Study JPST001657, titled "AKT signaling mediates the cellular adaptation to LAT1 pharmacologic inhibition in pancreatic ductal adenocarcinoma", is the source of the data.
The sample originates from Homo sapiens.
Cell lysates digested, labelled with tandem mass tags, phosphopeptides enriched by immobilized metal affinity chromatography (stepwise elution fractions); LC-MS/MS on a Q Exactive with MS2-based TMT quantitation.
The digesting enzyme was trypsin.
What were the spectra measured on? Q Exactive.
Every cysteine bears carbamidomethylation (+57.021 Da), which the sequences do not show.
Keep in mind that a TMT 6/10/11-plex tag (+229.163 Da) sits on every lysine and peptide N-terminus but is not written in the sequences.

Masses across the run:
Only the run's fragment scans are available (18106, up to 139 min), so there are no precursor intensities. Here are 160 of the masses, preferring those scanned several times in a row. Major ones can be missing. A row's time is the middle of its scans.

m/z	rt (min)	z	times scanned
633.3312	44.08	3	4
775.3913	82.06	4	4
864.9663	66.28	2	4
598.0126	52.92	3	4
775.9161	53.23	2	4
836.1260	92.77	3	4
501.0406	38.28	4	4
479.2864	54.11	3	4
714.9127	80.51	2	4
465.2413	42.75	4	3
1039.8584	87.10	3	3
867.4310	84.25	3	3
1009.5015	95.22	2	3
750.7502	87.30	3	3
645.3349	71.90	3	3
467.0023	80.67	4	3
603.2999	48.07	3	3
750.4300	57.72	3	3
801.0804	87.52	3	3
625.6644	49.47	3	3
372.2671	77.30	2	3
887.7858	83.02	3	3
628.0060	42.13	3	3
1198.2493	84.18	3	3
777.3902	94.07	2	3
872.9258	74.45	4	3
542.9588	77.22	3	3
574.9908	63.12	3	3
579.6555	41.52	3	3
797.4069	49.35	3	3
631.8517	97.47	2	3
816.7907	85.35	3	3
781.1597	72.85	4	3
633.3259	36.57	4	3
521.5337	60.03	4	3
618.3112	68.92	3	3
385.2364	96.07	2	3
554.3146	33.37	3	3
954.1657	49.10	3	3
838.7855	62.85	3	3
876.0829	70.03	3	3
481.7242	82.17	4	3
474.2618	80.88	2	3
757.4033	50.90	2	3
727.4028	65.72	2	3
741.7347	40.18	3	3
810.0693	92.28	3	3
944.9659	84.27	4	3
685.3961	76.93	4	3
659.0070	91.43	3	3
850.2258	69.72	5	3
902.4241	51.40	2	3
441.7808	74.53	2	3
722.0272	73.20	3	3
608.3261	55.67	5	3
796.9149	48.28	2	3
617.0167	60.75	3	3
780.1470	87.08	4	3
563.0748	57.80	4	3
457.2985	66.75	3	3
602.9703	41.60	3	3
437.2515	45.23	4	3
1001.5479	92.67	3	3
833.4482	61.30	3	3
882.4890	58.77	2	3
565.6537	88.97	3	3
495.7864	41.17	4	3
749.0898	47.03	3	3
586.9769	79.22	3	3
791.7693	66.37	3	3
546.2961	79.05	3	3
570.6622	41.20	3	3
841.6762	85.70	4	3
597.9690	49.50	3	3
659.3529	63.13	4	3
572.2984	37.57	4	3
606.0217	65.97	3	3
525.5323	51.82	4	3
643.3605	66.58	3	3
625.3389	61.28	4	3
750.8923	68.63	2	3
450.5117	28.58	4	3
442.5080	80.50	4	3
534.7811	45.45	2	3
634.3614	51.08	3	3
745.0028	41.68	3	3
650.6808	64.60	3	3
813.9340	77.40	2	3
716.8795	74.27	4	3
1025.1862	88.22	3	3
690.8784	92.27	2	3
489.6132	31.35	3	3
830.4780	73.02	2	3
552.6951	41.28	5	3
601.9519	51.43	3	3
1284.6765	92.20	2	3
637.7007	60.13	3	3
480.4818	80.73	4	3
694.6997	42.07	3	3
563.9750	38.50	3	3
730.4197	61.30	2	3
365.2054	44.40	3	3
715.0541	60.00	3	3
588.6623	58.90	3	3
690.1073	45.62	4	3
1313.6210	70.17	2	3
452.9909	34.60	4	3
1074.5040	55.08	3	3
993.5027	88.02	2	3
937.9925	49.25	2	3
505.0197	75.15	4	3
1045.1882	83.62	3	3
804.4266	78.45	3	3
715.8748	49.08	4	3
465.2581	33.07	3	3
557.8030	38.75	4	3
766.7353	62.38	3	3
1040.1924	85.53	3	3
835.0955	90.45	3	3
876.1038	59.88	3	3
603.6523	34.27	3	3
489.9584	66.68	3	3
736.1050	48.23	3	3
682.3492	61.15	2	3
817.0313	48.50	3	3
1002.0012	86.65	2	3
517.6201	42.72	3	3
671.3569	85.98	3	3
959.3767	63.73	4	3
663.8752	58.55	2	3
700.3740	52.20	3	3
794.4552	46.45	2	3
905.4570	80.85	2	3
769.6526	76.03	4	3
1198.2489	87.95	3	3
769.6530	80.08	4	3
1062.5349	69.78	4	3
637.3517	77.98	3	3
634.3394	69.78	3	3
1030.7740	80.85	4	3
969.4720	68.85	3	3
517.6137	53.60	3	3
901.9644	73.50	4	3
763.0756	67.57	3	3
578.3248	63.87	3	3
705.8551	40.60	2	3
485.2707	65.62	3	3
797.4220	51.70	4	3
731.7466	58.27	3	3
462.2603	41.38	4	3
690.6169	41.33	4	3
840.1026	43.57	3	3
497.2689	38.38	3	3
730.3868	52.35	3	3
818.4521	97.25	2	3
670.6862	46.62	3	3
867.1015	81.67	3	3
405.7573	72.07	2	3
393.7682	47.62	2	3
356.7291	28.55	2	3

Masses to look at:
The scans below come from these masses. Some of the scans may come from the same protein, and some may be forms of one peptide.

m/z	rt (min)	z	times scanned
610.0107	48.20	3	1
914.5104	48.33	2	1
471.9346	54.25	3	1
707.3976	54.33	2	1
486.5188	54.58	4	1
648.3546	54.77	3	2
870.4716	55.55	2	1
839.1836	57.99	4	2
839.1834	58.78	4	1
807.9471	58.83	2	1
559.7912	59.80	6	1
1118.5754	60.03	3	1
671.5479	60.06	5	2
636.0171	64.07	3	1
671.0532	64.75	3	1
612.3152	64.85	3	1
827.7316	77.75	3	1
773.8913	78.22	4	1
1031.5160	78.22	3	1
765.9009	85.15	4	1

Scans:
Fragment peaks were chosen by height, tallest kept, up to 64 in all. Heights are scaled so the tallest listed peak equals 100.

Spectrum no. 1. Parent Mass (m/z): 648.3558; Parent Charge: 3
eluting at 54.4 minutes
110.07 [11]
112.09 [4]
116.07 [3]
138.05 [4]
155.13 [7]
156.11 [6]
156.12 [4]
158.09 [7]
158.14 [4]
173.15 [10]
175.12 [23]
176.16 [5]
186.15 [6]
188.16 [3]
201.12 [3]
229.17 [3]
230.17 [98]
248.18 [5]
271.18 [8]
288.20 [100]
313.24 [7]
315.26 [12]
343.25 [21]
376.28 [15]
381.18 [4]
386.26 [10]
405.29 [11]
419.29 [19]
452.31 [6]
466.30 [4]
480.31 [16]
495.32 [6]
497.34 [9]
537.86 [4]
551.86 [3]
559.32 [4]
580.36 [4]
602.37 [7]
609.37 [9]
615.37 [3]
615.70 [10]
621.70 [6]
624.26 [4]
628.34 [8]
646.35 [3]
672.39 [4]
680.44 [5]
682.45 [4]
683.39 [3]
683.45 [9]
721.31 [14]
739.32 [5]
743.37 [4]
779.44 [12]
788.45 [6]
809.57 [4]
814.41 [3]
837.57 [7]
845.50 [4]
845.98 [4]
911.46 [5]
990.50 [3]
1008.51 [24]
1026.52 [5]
Best candidate: LHKPPADS[Phospho]GVDLR
P(correct): 0.99
Protein: Monocarboxylate transporter 4 (SLC16A3, O15427)
Fragment assignments:
175.12,y1
288.20,y2
559.32,y5
343.25,b1
480.31,b2
837.57,b3
419.29,b3++
551.86,b6++
609.37,b7++
158.09,y1-NH3
271.18,y2-NH3
628.34,y6-H3PO4
743.37,y7-H3PO4
814.41,y8-H3PO4
911.46,y9-H3PO4
1008.51,y10-H3PO4
683.39,y11-H3PO4++
672.39,b9-H3PO4++
779.44,b11-H3PO4++
315.26,a1
452.31,a2
809.57,a3
615.70,parent-H3PO4+++
381.18,int PPAD
495.32,int HK
110.07,imm. H
112.09,imm. R-NH3
230.17,tag ion

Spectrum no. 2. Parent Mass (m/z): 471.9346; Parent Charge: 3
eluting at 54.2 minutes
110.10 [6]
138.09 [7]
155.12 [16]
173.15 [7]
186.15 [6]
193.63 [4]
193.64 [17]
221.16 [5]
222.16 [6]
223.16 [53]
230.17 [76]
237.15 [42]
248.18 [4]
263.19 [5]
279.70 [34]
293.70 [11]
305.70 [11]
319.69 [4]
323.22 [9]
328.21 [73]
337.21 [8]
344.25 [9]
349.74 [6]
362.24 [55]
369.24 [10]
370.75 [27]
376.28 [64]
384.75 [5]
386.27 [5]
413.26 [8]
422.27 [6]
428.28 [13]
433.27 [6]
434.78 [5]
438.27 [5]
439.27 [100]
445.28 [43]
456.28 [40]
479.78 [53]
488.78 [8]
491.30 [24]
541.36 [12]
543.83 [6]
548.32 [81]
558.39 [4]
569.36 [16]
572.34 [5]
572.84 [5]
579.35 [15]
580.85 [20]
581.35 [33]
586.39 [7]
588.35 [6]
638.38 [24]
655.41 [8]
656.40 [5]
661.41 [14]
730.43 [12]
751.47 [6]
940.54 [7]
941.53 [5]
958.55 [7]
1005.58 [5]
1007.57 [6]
Best candidate: RSLS[Phospho]LGDK
P(correct): 0.99
Protein: Synergin gamma (SYNRG, Q9UMZ2)
Fragment assignments:
376.28,y1
491.30,y2
548.32,y3
661.41,y4
386.27,b1
193.64,b1++
237.15,b2++
586.39,b3
293.70,b3++
730.43,y5-H3PO4
456.28,b2-NH3
569.36,b3-NH3
655.41,b4-H3PO4
328.21,b4-H3PO4++
384.75,b5-H3PO4++
413.26,b6-H3PO4++
940.54,b7-H3PO4
558.39,a3
439.27,parent-H3PO4+++
230.17,tag ion

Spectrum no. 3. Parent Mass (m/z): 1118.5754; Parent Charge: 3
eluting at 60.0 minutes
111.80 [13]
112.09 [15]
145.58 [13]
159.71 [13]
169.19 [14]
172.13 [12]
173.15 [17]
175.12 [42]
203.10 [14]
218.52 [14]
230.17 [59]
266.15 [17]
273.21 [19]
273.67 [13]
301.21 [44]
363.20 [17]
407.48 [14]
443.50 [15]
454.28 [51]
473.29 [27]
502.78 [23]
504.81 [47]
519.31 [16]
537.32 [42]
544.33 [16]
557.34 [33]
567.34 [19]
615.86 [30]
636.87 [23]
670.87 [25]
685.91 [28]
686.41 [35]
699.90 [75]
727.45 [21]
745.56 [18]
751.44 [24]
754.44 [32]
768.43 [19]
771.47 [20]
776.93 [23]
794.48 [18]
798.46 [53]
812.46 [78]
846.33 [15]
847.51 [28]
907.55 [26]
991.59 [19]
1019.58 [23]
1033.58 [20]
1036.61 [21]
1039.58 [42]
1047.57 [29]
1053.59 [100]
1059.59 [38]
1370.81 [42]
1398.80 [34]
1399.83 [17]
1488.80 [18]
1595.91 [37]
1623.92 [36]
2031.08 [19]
Best candidate: AATAARPPAPPPAPQPPSPT[Phospho]PS[Phospho]PPRPTLAR
P(correct): 0.60
Runners-up: AATAARPPAPPPAPQPPS[Phospho]PTPS[Phospho]PPRPTLAR (confidence 0.30)
Protein: Proline-rich AKT1 substrate 1 (AKT1S1, Q96B36)
Fragment assignments (first sequence):
175.12,y1
557.34,y5
907.55,y8
454.28,y8++
301.21,b1
473.29,b3
544.33,b4
771.47,b6
1036.61,b9
567.34,b10++
615.86,b11++
1398.80,b13
699.90,b13++
1623.92,b15
812.46,b15++
537.32,y10-H3PO4++
754.44,b6-NH3
1019.58,b9-NH3
273.21,a1
1370.81,a13
266.15,int PPA
363.20,int PPAP
112.09,imm. R-NH3
230.17,tag ion

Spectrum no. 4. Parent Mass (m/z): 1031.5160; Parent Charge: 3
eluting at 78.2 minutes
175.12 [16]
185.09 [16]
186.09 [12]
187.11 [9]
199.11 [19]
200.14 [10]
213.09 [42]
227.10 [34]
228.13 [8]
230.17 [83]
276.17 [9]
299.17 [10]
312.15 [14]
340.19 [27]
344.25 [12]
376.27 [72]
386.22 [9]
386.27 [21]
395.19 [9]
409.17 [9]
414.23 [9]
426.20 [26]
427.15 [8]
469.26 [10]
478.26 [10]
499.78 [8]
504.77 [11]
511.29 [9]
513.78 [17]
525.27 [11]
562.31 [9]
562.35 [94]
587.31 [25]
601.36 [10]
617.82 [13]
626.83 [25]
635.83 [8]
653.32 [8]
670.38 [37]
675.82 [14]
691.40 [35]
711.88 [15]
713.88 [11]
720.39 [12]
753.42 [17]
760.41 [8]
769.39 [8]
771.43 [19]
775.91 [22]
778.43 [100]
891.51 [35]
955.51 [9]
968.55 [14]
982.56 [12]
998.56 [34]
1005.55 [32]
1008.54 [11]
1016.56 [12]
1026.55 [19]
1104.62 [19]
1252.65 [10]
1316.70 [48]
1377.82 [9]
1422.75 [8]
Best candidate: RQSST[Phospho]PSAPELGQQPDVNISEWK
P(correct): 0.65
Runners-up: RQSS[Phospho]TPSAPELGQQPDVNISEWK (confidence 0.30)
Protein: Isoform 2 of Phosphorylase b kinase regulatory subunit beta (PHKB, Q93100-2) (or a close relative)
Fragment assignments (first sequence):
376.27,y1
562.35,y2
691.40,y3
778.43,y4
891.51,y5
1005.55,y6
1104.62,y7
1316.70,y9
386.27,b1
601.36,b3
675.82,b10++
760.41,y4-H2O
713.88,y10-H2O++
670.38,b4-H2O
771.43,b5-H3PO4
386.22,b5-H3PO4++
426.20,b5-H2O++
955.51,b7-H3PO4
478.26,b7-H3PO4++
1026.55,b8-H3PO4
513.78,b8-H3PO4++
562.31,b9-H3PO4++
1252.65,b10-H3PO4
626.83,b10-H3PO4++
1422.75,b12-H3PO4
711.88,b12-H3PO4++
775.91,b13-H3PO4++
185.09,int PS
186.09,int GQ
199.11,int PE-CO
200.14,int NI-CO
213.09,int PD
227.10,int PE
228.13,int NI
299.17,int LGQ
312.15,int PDV
340.19,int PEL
414.23,int VNIS
525.27,int PELGQ
653.32,int PELGQQ
230.17,tag ion

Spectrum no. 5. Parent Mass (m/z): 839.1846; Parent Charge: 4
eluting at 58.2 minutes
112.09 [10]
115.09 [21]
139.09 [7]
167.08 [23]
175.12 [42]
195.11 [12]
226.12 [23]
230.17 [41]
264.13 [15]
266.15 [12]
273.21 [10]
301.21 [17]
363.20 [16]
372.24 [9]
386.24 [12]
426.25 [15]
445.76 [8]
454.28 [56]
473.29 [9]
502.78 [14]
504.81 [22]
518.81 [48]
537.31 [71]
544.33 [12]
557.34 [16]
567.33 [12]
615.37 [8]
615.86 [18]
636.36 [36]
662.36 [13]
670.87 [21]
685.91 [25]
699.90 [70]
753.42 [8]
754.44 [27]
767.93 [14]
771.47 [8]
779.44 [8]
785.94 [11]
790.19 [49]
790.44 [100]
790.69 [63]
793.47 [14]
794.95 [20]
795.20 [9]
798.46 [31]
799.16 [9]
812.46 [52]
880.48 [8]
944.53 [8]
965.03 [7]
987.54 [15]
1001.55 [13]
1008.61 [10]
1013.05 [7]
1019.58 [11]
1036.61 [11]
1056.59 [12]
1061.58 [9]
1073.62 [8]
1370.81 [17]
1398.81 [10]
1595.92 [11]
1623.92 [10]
Best candidate: AATAARPPAPPPAPQPPS[Phospho]PTPS[Phospho]PPRPTLAR
P(correct): 0.85
Runners-up: AATAARPPAPPPAPQPPSPT[Phospho]PS[Phospho]PPRPTLAR (confidence 0.10)
Protein: Proline-rich AKT1 substrate 1 (AKT1S1, Q96B36)
Fragment assignments (first sequence):
175.12,y1
557.34,y5
454.28,y8++
301.21,b1
372.24,b2
473.29,b3
544.33,b4
615.37,b5
771.47,b6
386.24,b6++
1036.61,b9
518.81,b9++
567.33,b10++
615.86,b11++
1398.81,b13
699.90,b13++
1623.92,b15
812.46,b15++
793.47,y7-NH3
445.76,y8-NH3++
1073.62,y10-H3PO4
537.31,y10-H3PO4++
636.36,y12-H3PO4++
754.44,b6-NH3
426.25,b7-NH3++
1019.58,b9-NH3
273.21,a1
1008.61,a9
1370.81,a13
1595.92,a15
195.11,int PP
226.12,int PQ
266.15,int PPA
363.20,int PPAP
112.09,imm. R-NH3
230.17,tag ion

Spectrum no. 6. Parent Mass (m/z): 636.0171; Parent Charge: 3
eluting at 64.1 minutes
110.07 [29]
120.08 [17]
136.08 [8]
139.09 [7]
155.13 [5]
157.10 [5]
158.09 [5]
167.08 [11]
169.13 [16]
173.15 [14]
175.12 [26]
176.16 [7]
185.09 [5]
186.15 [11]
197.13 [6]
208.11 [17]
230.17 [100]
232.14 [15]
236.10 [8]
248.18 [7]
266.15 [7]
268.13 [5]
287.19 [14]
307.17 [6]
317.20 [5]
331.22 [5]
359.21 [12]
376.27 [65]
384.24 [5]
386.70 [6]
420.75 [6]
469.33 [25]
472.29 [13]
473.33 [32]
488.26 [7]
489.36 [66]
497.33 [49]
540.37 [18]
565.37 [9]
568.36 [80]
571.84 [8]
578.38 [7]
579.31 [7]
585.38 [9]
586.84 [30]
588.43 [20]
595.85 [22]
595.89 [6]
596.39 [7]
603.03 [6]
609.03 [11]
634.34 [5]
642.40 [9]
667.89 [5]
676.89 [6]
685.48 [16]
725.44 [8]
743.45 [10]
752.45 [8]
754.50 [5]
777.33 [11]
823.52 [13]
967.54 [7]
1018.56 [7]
Best candidate: GPIAPSTNSS[Phospho]PVLK
P(correct): 0.90
Runners-up: GPIAPSTNS[Phospho]SPVLK (confidence 0.10)
Protein: Separin (ESPL1, Q14674)
Fragment assignments (first sequence):
376.27,y1
489.36,y2
588.43,y3
685.48,y4
287.19,b1
384.24,b2
497.33,b3
568.36,b4
752.45,b6
967.54,b8
754.50,y5-H3PO4
469.33,a3
540.37,a4
230.17,tag ion

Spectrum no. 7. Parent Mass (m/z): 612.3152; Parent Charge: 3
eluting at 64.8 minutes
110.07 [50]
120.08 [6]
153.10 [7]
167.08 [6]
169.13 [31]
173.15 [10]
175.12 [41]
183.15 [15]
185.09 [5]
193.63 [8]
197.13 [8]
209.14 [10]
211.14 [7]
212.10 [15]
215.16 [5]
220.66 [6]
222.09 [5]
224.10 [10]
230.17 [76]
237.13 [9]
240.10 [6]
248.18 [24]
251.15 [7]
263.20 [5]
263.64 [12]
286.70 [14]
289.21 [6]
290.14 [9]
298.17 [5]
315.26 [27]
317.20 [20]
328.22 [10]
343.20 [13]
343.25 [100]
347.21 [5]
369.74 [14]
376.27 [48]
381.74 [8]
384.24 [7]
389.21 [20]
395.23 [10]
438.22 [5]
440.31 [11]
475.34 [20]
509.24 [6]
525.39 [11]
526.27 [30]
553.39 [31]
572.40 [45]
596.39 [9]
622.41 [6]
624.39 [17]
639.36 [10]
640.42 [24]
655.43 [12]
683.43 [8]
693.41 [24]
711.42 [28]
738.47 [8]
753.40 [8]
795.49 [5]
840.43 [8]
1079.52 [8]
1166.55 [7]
Best candidate: LPISSS[Phospho]TSNLHVDR
P(correct): 0.40
Runners-up: LPISSST[Phospho]SNLHVDR (confidence 0.30); LPISS[Phospho]STSNLHVDR (confidence 0.25)
Protein: Tetratricopeptide repeat protein 7B (TTC7B, Q86TV6)
Fragment assignments (first sequence):
175.12,y1
290.14,y2
389.21,y3
526.27,y4
263.64,y4++
639.36,y5
753.40,y6
840.43,y7
343.25,b1
440.31,b2
553.39,b3
640.42,b4
509.24,y4-NH3
622.41,b4-H2O
315.26,a1
525.39,a3
298.17,int PIS
110.07,imm. H
230.17,tag ion

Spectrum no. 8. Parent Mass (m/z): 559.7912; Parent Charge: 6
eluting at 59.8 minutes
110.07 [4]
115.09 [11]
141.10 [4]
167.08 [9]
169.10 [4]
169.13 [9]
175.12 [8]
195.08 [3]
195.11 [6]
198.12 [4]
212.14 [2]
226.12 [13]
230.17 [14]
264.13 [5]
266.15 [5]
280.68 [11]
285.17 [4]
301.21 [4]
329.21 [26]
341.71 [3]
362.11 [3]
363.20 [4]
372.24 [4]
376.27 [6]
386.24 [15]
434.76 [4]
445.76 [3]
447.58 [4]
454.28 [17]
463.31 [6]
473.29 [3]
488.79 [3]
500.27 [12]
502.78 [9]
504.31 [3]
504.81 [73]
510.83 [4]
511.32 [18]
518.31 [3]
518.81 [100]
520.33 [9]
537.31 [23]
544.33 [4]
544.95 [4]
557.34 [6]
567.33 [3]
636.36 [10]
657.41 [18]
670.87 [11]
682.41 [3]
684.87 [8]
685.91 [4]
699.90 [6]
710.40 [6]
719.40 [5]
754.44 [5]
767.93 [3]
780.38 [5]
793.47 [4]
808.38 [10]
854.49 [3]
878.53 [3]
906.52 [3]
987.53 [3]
The same neutral mass as scan 5, at another charge, but 2 min later. Shared peaks include that scan's b4, b6++, b9++, b10++, b13++, y1, y5 and y8++.
Best candidate: AATAARPPAPPPAPQPPS[Phospho]PTPS[Phospho]PPRPTLAR
P(correct): 0.90
Runners-up: AATAARPPAPPPAPQPPSPT[Phospho]PS[Phospho]PPRPTLAR (confidence 0.10)
Protein: Proline-rich AKT1 substrate 1 (AKT1S1, Q96B36)
Fragment assignments (first sequence):
175.12,y1
557.34,y5
454.28,y8++
301.21,b1
372.24,b2
473.29,b3
544.33,b4
386.24,b6++
434.76,b7++
518.81,b9++
567.33,b10++
699.90,b13++
793.47,y7-NH3
445.76,y8-NH3++
488.79,y9-H3PO4++
537.31,y10-H3PO4++
636.36,y12-H3PO4++
808.38,y14-H2O++
754.44,b6-NH3
266.15,int PPA
362.11,int PPS[Phospho]
363.20,int PPAP
230.17,tag ion

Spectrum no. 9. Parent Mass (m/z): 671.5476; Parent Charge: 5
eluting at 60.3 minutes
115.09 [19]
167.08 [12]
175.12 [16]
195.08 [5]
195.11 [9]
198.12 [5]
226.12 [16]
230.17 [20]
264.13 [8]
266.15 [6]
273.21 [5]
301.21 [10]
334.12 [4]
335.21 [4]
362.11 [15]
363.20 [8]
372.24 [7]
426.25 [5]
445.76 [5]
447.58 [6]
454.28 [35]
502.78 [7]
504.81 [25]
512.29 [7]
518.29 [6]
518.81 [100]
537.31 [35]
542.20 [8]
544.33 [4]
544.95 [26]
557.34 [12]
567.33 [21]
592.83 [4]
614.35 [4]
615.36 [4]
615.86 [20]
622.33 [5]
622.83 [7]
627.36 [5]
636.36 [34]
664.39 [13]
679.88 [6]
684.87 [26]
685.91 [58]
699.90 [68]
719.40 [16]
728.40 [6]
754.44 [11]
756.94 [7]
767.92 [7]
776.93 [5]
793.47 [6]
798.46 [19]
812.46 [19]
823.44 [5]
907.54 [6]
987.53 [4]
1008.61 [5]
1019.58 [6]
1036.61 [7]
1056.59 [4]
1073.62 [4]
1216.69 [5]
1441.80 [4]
Same neutral mass as scan 8, in a different charge state. The peaks in common include scan 8's b2, b4, b9++, b10++, b13++, y1, y5 and y8++.
Best candidate: AATAARPPAPPPAPQPPS[Phospho]PTPS[Phospho]PPRPTLAR
P(correct): 0.90
Runners-up: AATAARPPAPPPAPQPPSPT[Phospho]PS[Phospho]PPRPTLAR (confidence 0.10)
Protein: Proline-rich AKT1 substrate 1 (AKT1S1, Q96B36)
Fragment assignments (first sequence):
175.12,y1
557.34,y5
907.54,y8
454.28,y8++
301.21,b1
372.24,b2
544.33,b4
615.36,b5
1036.61,b9
518.81,b9++
567.33,b10++
615.86,b11++
664.39,b12++
699.90,b13++
812.46,b15++
793.47,y7-NH3
445.76,y8-NH3++
1073.62,y10-H3PO4
537.31,y10-H3PO4++
636.36,y12-H3PO4++
754.44,b6-NH3
426.25,b7-NH3++
1019.58,b9-NH3
273.21,a1
1008.61,a9
195.11,int PP
198.12,int PQ-CO
226.12,int PQ
266.15,int PPA
362.11,int PPS[Phospho]
363.20,int PPAP
230.17,tag ion

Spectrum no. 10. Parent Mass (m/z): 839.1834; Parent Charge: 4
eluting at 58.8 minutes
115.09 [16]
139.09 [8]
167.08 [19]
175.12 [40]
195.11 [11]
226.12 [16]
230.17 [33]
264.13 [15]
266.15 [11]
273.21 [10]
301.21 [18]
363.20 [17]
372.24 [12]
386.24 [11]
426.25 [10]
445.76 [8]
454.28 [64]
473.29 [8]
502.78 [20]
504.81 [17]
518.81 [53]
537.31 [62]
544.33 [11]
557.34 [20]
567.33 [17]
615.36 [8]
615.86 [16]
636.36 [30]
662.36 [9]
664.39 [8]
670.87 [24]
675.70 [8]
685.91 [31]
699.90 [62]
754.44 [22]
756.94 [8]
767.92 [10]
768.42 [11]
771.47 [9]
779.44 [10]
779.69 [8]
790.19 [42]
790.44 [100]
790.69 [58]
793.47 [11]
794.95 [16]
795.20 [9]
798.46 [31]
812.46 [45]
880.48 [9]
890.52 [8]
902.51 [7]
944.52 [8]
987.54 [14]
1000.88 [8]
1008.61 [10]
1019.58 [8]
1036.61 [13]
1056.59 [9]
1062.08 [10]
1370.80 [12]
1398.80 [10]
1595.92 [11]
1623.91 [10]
The same neutral mass as scan 8, in a different charge state. Recurring here: that scan's b4, b6++, b9++, b10++, b13++, y1, y5 and y8++.
Best candidate: AATAARPPAPPPAPQPPS[Phospho]PTPS[Phospho]PPRPTLAR
P(correct): 0.90
Runners-up: AATAARPPAPPPAPQPPSPT[Phospho]PS[Phospho]PPRPTLAR (confidence 0.05)
Protein: Proline-rich AKT1 substrate 1 (AKT1S1, Q96B36)
Fragment assignments (first sequence):
175.12,y1
557.34,y5
454.28,y8++
301.21,b1
372.24,b2
473.29,b3
544.33,b4
615.36,b5
771.47,b6
386.24,b6++
1036.61,b9
518.81,b9++
567.33,b10++
615.86,b11++
664.39,b12++
1398.80,b13
699.90,b13++
1623.91,b15
812.46,b15++
793.47,y7-NH3
890.52,y8-NH3
445.76,y8-NH3++
537.31,y10-H3PO4++
636.36,y12-H3PO4++
754.44,b6-NH3
426.25,b7-NH3++
1019.58,b9-NH3
273.21,a1
1008.61,a9
1370.80,a13
1595.92,a15
195.11,int PP
226.12,int PQ
266.15,int PPA
363.20,int PPAP
230.17,tag ion

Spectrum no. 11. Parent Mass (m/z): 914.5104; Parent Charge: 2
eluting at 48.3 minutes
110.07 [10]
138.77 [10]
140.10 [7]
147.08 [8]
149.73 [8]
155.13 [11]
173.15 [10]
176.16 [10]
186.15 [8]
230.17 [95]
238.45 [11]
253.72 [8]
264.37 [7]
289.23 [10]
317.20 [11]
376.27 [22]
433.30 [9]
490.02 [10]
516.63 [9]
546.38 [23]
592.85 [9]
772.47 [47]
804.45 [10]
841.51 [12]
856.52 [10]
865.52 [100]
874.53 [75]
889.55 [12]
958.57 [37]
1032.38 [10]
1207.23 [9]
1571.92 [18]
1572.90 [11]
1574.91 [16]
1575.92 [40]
Best candidate: SSQKS[Phospho]PELGK
P(correct): 0.99
Protein: Zinc finger protein 629 (ZNF629, Q9UEG4)
Fragment assignments:
376.27,y1
433.30,y2
546.38,y3
772.47,y5
317.20,b1
889.55,b4
958.57,b5-H3PO4
865.52,parent-H3PO4++
230.17,tag ion

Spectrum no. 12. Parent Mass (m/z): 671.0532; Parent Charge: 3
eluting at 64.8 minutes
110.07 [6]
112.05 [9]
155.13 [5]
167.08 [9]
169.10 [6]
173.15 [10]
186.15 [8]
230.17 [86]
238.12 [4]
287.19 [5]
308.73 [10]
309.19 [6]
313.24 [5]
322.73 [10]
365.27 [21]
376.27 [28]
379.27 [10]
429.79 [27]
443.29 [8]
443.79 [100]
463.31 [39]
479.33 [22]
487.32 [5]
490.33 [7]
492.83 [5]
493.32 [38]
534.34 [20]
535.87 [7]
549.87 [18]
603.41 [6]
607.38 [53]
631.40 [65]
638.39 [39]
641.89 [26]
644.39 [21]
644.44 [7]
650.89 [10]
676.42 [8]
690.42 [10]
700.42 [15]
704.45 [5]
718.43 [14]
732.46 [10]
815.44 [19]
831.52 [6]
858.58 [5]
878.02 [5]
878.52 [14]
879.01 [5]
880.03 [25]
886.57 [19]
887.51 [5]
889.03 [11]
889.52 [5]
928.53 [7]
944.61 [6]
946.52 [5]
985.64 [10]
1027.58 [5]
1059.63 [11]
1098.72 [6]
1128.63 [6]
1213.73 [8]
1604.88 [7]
Best candidate: GKIEVLDS[Phospho]PASK
P(correct): 0.99
Protein: NOP protein chaperone 1 (NOPCHAP1, Q8N5I9)
Fragment assignments:
376.27,y1
463.31,y2
534.34,y3
631.40,y4
287.19,b1
644.44,b2
322.73,b2++
379.27,b3++
886.57,b4
443.79,b4++
985.64,b5
493.32,b5++
1098.72,b6
549.87,b6++
607.38,b7++
700.42,y5-H3PO4
815.44,y6-H3PO4
928.53,y7-H3PO4
641.89,b8-H3PO4++
690.42,b9-H3PO4++
858.58,a4
638.39,parent-H3PO4+++
169.10,int PA
230.17,tag ion

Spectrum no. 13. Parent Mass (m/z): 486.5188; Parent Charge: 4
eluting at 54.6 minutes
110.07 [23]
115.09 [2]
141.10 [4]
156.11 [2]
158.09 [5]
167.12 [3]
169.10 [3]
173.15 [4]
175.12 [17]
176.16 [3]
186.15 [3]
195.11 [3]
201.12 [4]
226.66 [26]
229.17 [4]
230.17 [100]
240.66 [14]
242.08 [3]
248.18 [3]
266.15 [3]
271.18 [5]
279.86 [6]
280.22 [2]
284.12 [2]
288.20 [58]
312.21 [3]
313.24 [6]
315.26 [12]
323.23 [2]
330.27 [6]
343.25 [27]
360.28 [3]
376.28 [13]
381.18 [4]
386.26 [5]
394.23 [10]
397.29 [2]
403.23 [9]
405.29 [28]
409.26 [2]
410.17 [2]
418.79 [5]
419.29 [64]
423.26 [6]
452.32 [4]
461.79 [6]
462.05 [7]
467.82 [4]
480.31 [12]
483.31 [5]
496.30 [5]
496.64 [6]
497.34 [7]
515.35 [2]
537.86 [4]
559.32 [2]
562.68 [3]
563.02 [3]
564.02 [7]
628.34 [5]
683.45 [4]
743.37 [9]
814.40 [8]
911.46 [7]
Same neutral mass as scan 1, in a different charge state and at about the same time. Shared peaks include that scan's b1, b2, b3++, y1, y2 and y5.
Best candidate: LHKPPADS[Phospho]GVDLR
P(correct): 0.99
Protein: Monocarboxylate transporter 4 (SLC16A3, O15427)
Fragment assignments:
175.12,y1
288.20,y2
403.23,y3
559.32,y5
343.25,b1
480.31,b2
240.66,b2++
419.29,b3++
279.86,b3+++
467.82,b4++
312.21,b4+++
158.09,y1-NH3
271.18,y2-NH3
628.34,y6-H3PO4
743.37,y7-H3PO4
814.40,y8-H3PO4
911.46,y9-H3PO4
315.26,a1
452.32,a2
141.10,int PA-CO
167.12,int PP-CO
169.10,int PA
195.11,int PP
266.15,int PPA
284.12,int PAD
381.18,int PPAD
110.07,imm. H
230.17,tag ion

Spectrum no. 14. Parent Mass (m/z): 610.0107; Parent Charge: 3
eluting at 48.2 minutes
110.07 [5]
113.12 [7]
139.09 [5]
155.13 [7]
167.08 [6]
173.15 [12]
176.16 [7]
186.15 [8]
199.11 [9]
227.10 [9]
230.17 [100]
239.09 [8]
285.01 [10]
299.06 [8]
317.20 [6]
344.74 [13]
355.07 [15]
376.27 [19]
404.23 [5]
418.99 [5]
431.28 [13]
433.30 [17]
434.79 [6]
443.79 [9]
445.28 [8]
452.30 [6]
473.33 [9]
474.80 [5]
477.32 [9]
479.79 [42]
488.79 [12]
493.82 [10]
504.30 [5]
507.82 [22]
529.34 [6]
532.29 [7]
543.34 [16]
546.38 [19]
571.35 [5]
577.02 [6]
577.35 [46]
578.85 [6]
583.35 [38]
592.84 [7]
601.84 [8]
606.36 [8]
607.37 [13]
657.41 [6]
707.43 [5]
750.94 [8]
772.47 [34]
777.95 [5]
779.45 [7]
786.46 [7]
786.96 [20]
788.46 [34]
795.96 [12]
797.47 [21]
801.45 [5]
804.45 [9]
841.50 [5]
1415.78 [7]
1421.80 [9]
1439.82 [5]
Same neutral mass as scan 11, in a different charge state and at about the same time. The peaks in common include that scan's b1, y1, y2, y3 and y5.
Best candidate: SSQKS[Phospho]PELGK
P(correct): 0.99
Protein: Zinc finger protein 629 (ZNF629, Q9UEG4)
Fragment assignments:
376.27,y1
433.30,y2
546.38,y3
772.47,y5
317.20,b1
404.23,b2
532.29,b3
445.28,b4++
657.41,y4-H2O
841.50,y6-H3PO4
707.43,y9-H3PO4++
479.79,b5-H3PO4++
592.84,b7-H3PO4++
504.30,a3
577.35,parent-H3PO4+++
230.17,tag ion

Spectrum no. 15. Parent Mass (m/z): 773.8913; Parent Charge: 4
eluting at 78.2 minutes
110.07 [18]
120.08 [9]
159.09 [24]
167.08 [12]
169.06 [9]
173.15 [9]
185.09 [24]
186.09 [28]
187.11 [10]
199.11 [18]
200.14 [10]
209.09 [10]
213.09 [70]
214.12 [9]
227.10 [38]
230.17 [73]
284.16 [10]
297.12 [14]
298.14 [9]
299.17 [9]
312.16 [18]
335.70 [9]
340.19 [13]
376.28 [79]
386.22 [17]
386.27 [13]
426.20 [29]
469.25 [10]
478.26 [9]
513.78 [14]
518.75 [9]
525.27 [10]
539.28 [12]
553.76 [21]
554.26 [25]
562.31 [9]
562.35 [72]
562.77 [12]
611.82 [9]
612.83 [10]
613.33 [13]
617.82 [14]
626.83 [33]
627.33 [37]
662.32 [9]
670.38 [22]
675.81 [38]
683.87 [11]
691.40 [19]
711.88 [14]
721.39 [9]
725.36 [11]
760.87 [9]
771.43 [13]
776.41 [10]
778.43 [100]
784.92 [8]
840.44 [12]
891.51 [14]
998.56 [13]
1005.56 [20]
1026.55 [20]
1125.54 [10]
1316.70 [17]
Best candidate: RQSS[Phospho]TPSAPELGQQPDVNISEWK
P(correct): 0.55
Runners-up: RQS[Phospho]STPSAPELGQQPDVNISEWK (confidence 0.25); RQSST[Phospho]PSAPELGQQPDVNISEWK (confidence 0.20)
Protein: Isoform 2 of Phosphorylase b kinase regulatory subunit beta (PHKB, Q93100-2) (or a close relative)
Fragment assignments (first sequence):
376.28,y1
562.35,y2
691.40,y3
778.43,y4
891.51,y5
1005.56,y6
1316.70,y9
386.27,b1
562.77,b8++
675.81,b10++
760.87,b12++
670.38,b4-H3PO4
335.70,b4-H3PO4++
771.43,b5-H3PO4
386.22,b5-H3PO4++
426.20,b5-H2O++
478.26,b7-H3PO4++
1026.55,b8-H3PO4
513.78,b8-H3PO4++
553.76,b8-H2O++
562.31,b9-H3PO4++
626.83,b10-H3PO4++
711.88,b12-H3PO4++
167.08,int PS-H2O
185.09,int PS
186.09,int GQ
199.11,int TP
209.09,int PE-H2O
213.09,int PD
214.12,int VN
227.10,int PE
298.14,int APE
299.17,int LGQ
312.16,int PDV
340.19,int PEL
525.27,int PELGQ
539.28,int PDVNI
159.09,imm. W
230.17,tag ion
554.26,b8-H2O++ isotope
627.33,b10-H3PO4++ isotope

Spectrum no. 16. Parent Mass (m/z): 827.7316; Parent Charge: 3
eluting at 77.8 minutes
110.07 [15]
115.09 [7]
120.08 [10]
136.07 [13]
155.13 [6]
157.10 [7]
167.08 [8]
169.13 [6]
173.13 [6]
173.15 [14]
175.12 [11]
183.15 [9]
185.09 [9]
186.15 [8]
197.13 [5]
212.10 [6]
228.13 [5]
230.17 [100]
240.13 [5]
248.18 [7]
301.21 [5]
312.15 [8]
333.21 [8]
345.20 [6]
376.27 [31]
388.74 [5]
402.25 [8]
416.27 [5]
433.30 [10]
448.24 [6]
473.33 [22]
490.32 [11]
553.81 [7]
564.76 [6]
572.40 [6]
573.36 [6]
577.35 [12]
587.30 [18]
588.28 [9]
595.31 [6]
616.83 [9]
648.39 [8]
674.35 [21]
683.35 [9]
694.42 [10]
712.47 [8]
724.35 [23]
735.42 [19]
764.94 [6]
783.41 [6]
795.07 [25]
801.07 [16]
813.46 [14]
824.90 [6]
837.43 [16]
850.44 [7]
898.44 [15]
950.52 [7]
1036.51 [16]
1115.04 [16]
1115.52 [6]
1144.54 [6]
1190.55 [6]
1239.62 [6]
Best candidate: MSFEILRGS[Phospho]DGEDSASGGK
P(correct): 0.99
Protein: Separin (ESPL1, Q14674)
Fragment assignments:
376.27,y1
433.30,y2
490.32,y3
577.35,y4
648.39,y5
735.42,y6
850.44,y7
1036.51,y9
448.24,b2
595.31,b3
724.35,b4
837.43,b5
950.52,b6
553.81,b7++
416.27,y2-NH3
616.83,b9-H3PO4++
674.35,b10-H3PO4++
824.90,b13-H3PO4++
333.21,a1
795.07,parent-H3PO4+++
120.08,imm. F
230.17,tag ion

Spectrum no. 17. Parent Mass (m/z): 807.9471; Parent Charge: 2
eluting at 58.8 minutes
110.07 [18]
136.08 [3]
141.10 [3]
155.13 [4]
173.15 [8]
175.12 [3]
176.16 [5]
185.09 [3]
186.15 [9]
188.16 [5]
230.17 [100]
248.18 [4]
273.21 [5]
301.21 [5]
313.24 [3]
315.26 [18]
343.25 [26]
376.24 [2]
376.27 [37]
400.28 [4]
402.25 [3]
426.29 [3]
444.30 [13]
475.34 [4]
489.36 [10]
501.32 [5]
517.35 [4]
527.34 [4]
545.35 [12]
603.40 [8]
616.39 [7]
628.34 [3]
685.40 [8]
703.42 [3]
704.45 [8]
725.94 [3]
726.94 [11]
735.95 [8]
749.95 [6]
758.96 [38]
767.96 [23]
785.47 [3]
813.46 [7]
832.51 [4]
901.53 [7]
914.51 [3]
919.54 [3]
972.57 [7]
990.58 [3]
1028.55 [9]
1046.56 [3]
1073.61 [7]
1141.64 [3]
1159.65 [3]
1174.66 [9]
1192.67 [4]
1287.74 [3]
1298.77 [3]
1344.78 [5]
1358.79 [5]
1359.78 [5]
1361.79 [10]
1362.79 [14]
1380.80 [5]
Best candidate: LTTAS[Phospho]QTNIK
P(correct): 0.98
Protein: U3 small nucleolar RNA-associated protein NOL7 (NOL7, Q9UMY1)
Fragment assignments:
376.27,y1
489.36,y2
603.40,y3
704.45,y4
832.51,y5
343.25,b1
444.30,b2
545.35,b3
616.39,b4
901.53,y6-H3PO4
972.57,y7-H3PO4
1073.61,y8-H3PO4
1174.66,y9-H3PO4
426.29,b2-H2O
527.34,b3-H2O
685.40,b5-H3PO4
813.46,b6-H3PO4
914.51,b7-H3PO4
1028.55,b8-H3PO4
1141.64,b9-H3PO4
315.26,a1
517.35,a3
758.96,parent-H3PO4++
230.17,tag ion

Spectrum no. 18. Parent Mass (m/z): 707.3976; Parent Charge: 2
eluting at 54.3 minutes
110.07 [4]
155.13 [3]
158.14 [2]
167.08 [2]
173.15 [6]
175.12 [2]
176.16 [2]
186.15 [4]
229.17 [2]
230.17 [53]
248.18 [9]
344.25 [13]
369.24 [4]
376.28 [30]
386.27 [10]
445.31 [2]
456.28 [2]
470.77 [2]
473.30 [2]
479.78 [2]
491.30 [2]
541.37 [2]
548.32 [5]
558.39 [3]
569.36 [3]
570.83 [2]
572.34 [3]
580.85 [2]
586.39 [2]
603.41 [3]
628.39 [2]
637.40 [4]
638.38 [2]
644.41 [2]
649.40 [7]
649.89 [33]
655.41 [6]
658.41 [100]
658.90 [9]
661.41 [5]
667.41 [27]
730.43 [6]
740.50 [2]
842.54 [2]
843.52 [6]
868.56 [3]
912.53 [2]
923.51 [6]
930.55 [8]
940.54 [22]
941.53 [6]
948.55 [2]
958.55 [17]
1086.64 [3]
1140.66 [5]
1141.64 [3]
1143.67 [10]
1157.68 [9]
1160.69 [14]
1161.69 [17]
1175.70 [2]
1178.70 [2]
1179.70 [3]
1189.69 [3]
The same neutral mass as scan 2, in a different charge state and at about the same time. Recurring here: scan 2's b1, b3, y1, y2, y3 and y4.
Best candidate: RSLS[Phospho]LGDK
P(correct): 0.99
Protein: Synergin gamma (SYNRG, Q9UMZ2)
Fragment assignments:
376.28,y1
491.30,y2
548.32,y3
661.41,y4
386.27,b1
473.30,b2
586.39,b3
730.43,y5-H3PO4
930.55,y7-H3PO4
456.28,b2-NH3
569.36,b3-NH3
655.41,b4-H3PO4
940.54,b7-H3PO4
470.77,b7-H3PO4++
445.31,a2
558.39,a3
658.41,parent-H3PO4++
230.17,tag ion

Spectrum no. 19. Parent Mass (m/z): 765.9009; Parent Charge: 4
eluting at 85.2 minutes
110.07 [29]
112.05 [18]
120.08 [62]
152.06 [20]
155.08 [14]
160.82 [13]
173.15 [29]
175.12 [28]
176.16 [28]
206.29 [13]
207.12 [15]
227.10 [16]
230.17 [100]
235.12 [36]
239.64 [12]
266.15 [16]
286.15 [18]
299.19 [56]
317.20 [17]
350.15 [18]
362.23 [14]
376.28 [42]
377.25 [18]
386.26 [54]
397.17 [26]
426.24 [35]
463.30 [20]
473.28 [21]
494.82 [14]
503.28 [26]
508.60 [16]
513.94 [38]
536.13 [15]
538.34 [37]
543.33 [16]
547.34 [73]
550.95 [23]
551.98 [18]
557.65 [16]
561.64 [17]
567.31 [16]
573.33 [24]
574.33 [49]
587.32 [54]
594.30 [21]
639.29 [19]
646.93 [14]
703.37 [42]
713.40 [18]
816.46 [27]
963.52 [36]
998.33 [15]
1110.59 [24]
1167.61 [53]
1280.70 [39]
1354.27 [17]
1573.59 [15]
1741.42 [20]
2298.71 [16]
Best candidate: S[Phospho]PKPGPAPHDQELGFFLETGLQR as its M+1 isotope
P(correct): 0.95
Protein: Tetratricopeptide repeat protein 7B (TTC7B, Q86TV6)
Fragment assignments:
175.12,y1
473.28,y4
574.33,y5
703.37,y6
816.46,y7
963.52,y8
1110.59,y9
1167.61,y10
1280.70,y11
397.17,b1
426.24,b3++
503.28,b5++
587.32,b7++
550.95,b11+++
286.15,y2-NH3
377.25,b3-H3PO4++
538.34,b7-H3PO4++
155.08,int PG
207.12,int PH-CO
235.12,int PH
266.15,int PAP
350.15,int PHD
110.07,imm. H
120.08,imm. F
230.17,tag ion

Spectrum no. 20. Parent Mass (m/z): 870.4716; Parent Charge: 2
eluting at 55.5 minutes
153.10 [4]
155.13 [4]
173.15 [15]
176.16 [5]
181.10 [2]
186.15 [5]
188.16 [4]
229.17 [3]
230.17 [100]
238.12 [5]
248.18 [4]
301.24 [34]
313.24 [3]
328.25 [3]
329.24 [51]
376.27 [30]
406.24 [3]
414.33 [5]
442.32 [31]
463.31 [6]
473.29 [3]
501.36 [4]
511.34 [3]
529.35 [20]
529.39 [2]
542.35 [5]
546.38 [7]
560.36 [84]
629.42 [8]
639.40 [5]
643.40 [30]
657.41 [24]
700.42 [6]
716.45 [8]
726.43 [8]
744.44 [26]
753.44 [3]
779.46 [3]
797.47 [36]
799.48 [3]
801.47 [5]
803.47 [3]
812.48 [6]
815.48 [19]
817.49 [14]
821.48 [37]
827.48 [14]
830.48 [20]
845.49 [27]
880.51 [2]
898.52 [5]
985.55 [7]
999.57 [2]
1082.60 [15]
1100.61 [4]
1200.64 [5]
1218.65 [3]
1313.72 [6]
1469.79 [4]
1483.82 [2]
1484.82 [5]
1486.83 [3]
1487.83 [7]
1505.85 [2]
Best candidate: VLSQSTPGT[Phospho]PSK
P(correct): 0.99
Protein: Protein lin-54 homolog (LIN54, Q6MZP7)
Fragment assignments:
376.27,y1
463.31,y2
560.36,y3
329.24,b1
442.32,b2
529.35,b3
657.41,b4
744.44,b5
845.49,b6
999.57,b8
542.35,y3-H2O
643.40,y4-H3PO4
700.42,y5-H3PO4
797.47,y6-H3PO4
898.52,y7-H3PO4
985.55,y8-H3PO4
1200.64,y10-H3PO4
1313.72,y11-H3PO4
511.34,b3-H2O
639.40,b4-H2O
726.43,b5-H2O
827.48,b6-H2O
1082.60,b9-H3PO4
301.24,a1
414.33,a2
501.36,a3
629.42,a4
716.45,a5
817.49,a6
821.48,parent-H3PO4++
230.17,tag ion

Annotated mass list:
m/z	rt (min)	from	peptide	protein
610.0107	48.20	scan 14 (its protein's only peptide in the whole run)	SSQKS[Phospho]PELGK	ZNF629 (rests on one peptide)
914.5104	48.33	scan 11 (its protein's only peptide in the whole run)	SSQKS[Phospho]PELGK	ZNF629 (rests on one peptide)
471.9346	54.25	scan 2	RSLS[Phospho]LGDK	SYNRG
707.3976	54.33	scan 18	RSLS[Phospho]LGDK	SYNRG
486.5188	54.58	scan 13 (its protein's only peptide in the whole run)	LHKPPADS[Phospho]GVDLR	SLC16A3 (rests on one peptide)
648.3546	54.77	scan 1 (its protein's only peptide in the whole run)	LHKPPADS[Phospho]GVDLR	SLC16A3 (rests on one peptide)
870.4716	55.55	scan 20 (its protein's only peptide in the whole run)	VLSQSTPGT[Phospho]PSK	LIN54 (rests on one peptide)
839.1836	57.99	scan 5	AATAARPPAPPPAPQPPS[Phospho]PTPS[Phospho]PPRPTLAR (site uncertain)	AKT1S1
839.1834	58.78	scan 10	AATAARPPAPPPAPQPPS[Phospho]PTPS[Phospho]PPRPTLAR (site uncertain)	AKT1S1
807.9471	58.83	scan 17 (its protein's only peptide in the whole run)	LTTAS[Phospho]QTNIK	NOL7 (rests on one peptide)
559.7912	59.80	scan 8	AATAARPPAPPPAPQPPS[Phospho]PTPS[Phospho]PPRPTLAR (site uncertain)	AKT1S1
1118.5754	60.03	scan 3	AATAARPPAPPPAPQPPSPT[Phospho]PS[Phospho]PPRPTLAR (site uncertain)	AKT1S1
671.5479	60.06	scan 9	AATAARPPAPPPAPQPPS[Phospho]PTPS[Phospho]PPRPTLAR (site uncertain)	AKT1S1
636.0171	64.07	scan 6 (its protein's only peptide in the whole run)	GPIAPSTNSS[Phospho]PVLK (site uncertain)	ESPL1 (rests on one peptide)
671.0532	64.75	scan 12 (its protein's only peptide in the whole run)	GKIEVLDS[Phospho]PASK	NOPCHAP1 (rests on one peptide)
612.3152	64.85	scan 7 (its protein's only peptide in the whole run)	LPISSS[Phospho]TSNLHVDR (site uncertain)	TTC7B (rests on one peptide)
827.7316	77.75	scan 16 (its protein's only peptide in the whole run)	MSFEILRGS[Phospho]DGEDSASGGK	ESPL1 (rests on one peptide)
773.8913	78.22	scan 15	RQSS[Phospho]TPSAPELGQQPDVNISEWK (site uncertain)	PHKB (or a close relative)
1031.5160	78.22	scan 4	RQSST[Phospho]PSAPELGQQPDVNISEWK (site uncertain)	PHKB (or a close relative)
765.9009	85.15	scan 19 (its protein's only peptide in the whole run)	S[Phospho]PKPGPAPHDQELGFFLETGLQR as its M+1 isotope	TTC7B (rests on one peptide)

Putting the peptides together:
- Scans 6 and 16: 2 peptides of Separin (ESPL1, Q14674). These scans cover residues 1117-1130 and 1500-1518 of its 2120 residues.
- Scans 7 and 19: 2 peptides of Tetratricopeptide repeat protein 7B (TTC7B, Q86TV6). These scans cover residues 155-168 and 202-224 of its 843 residues.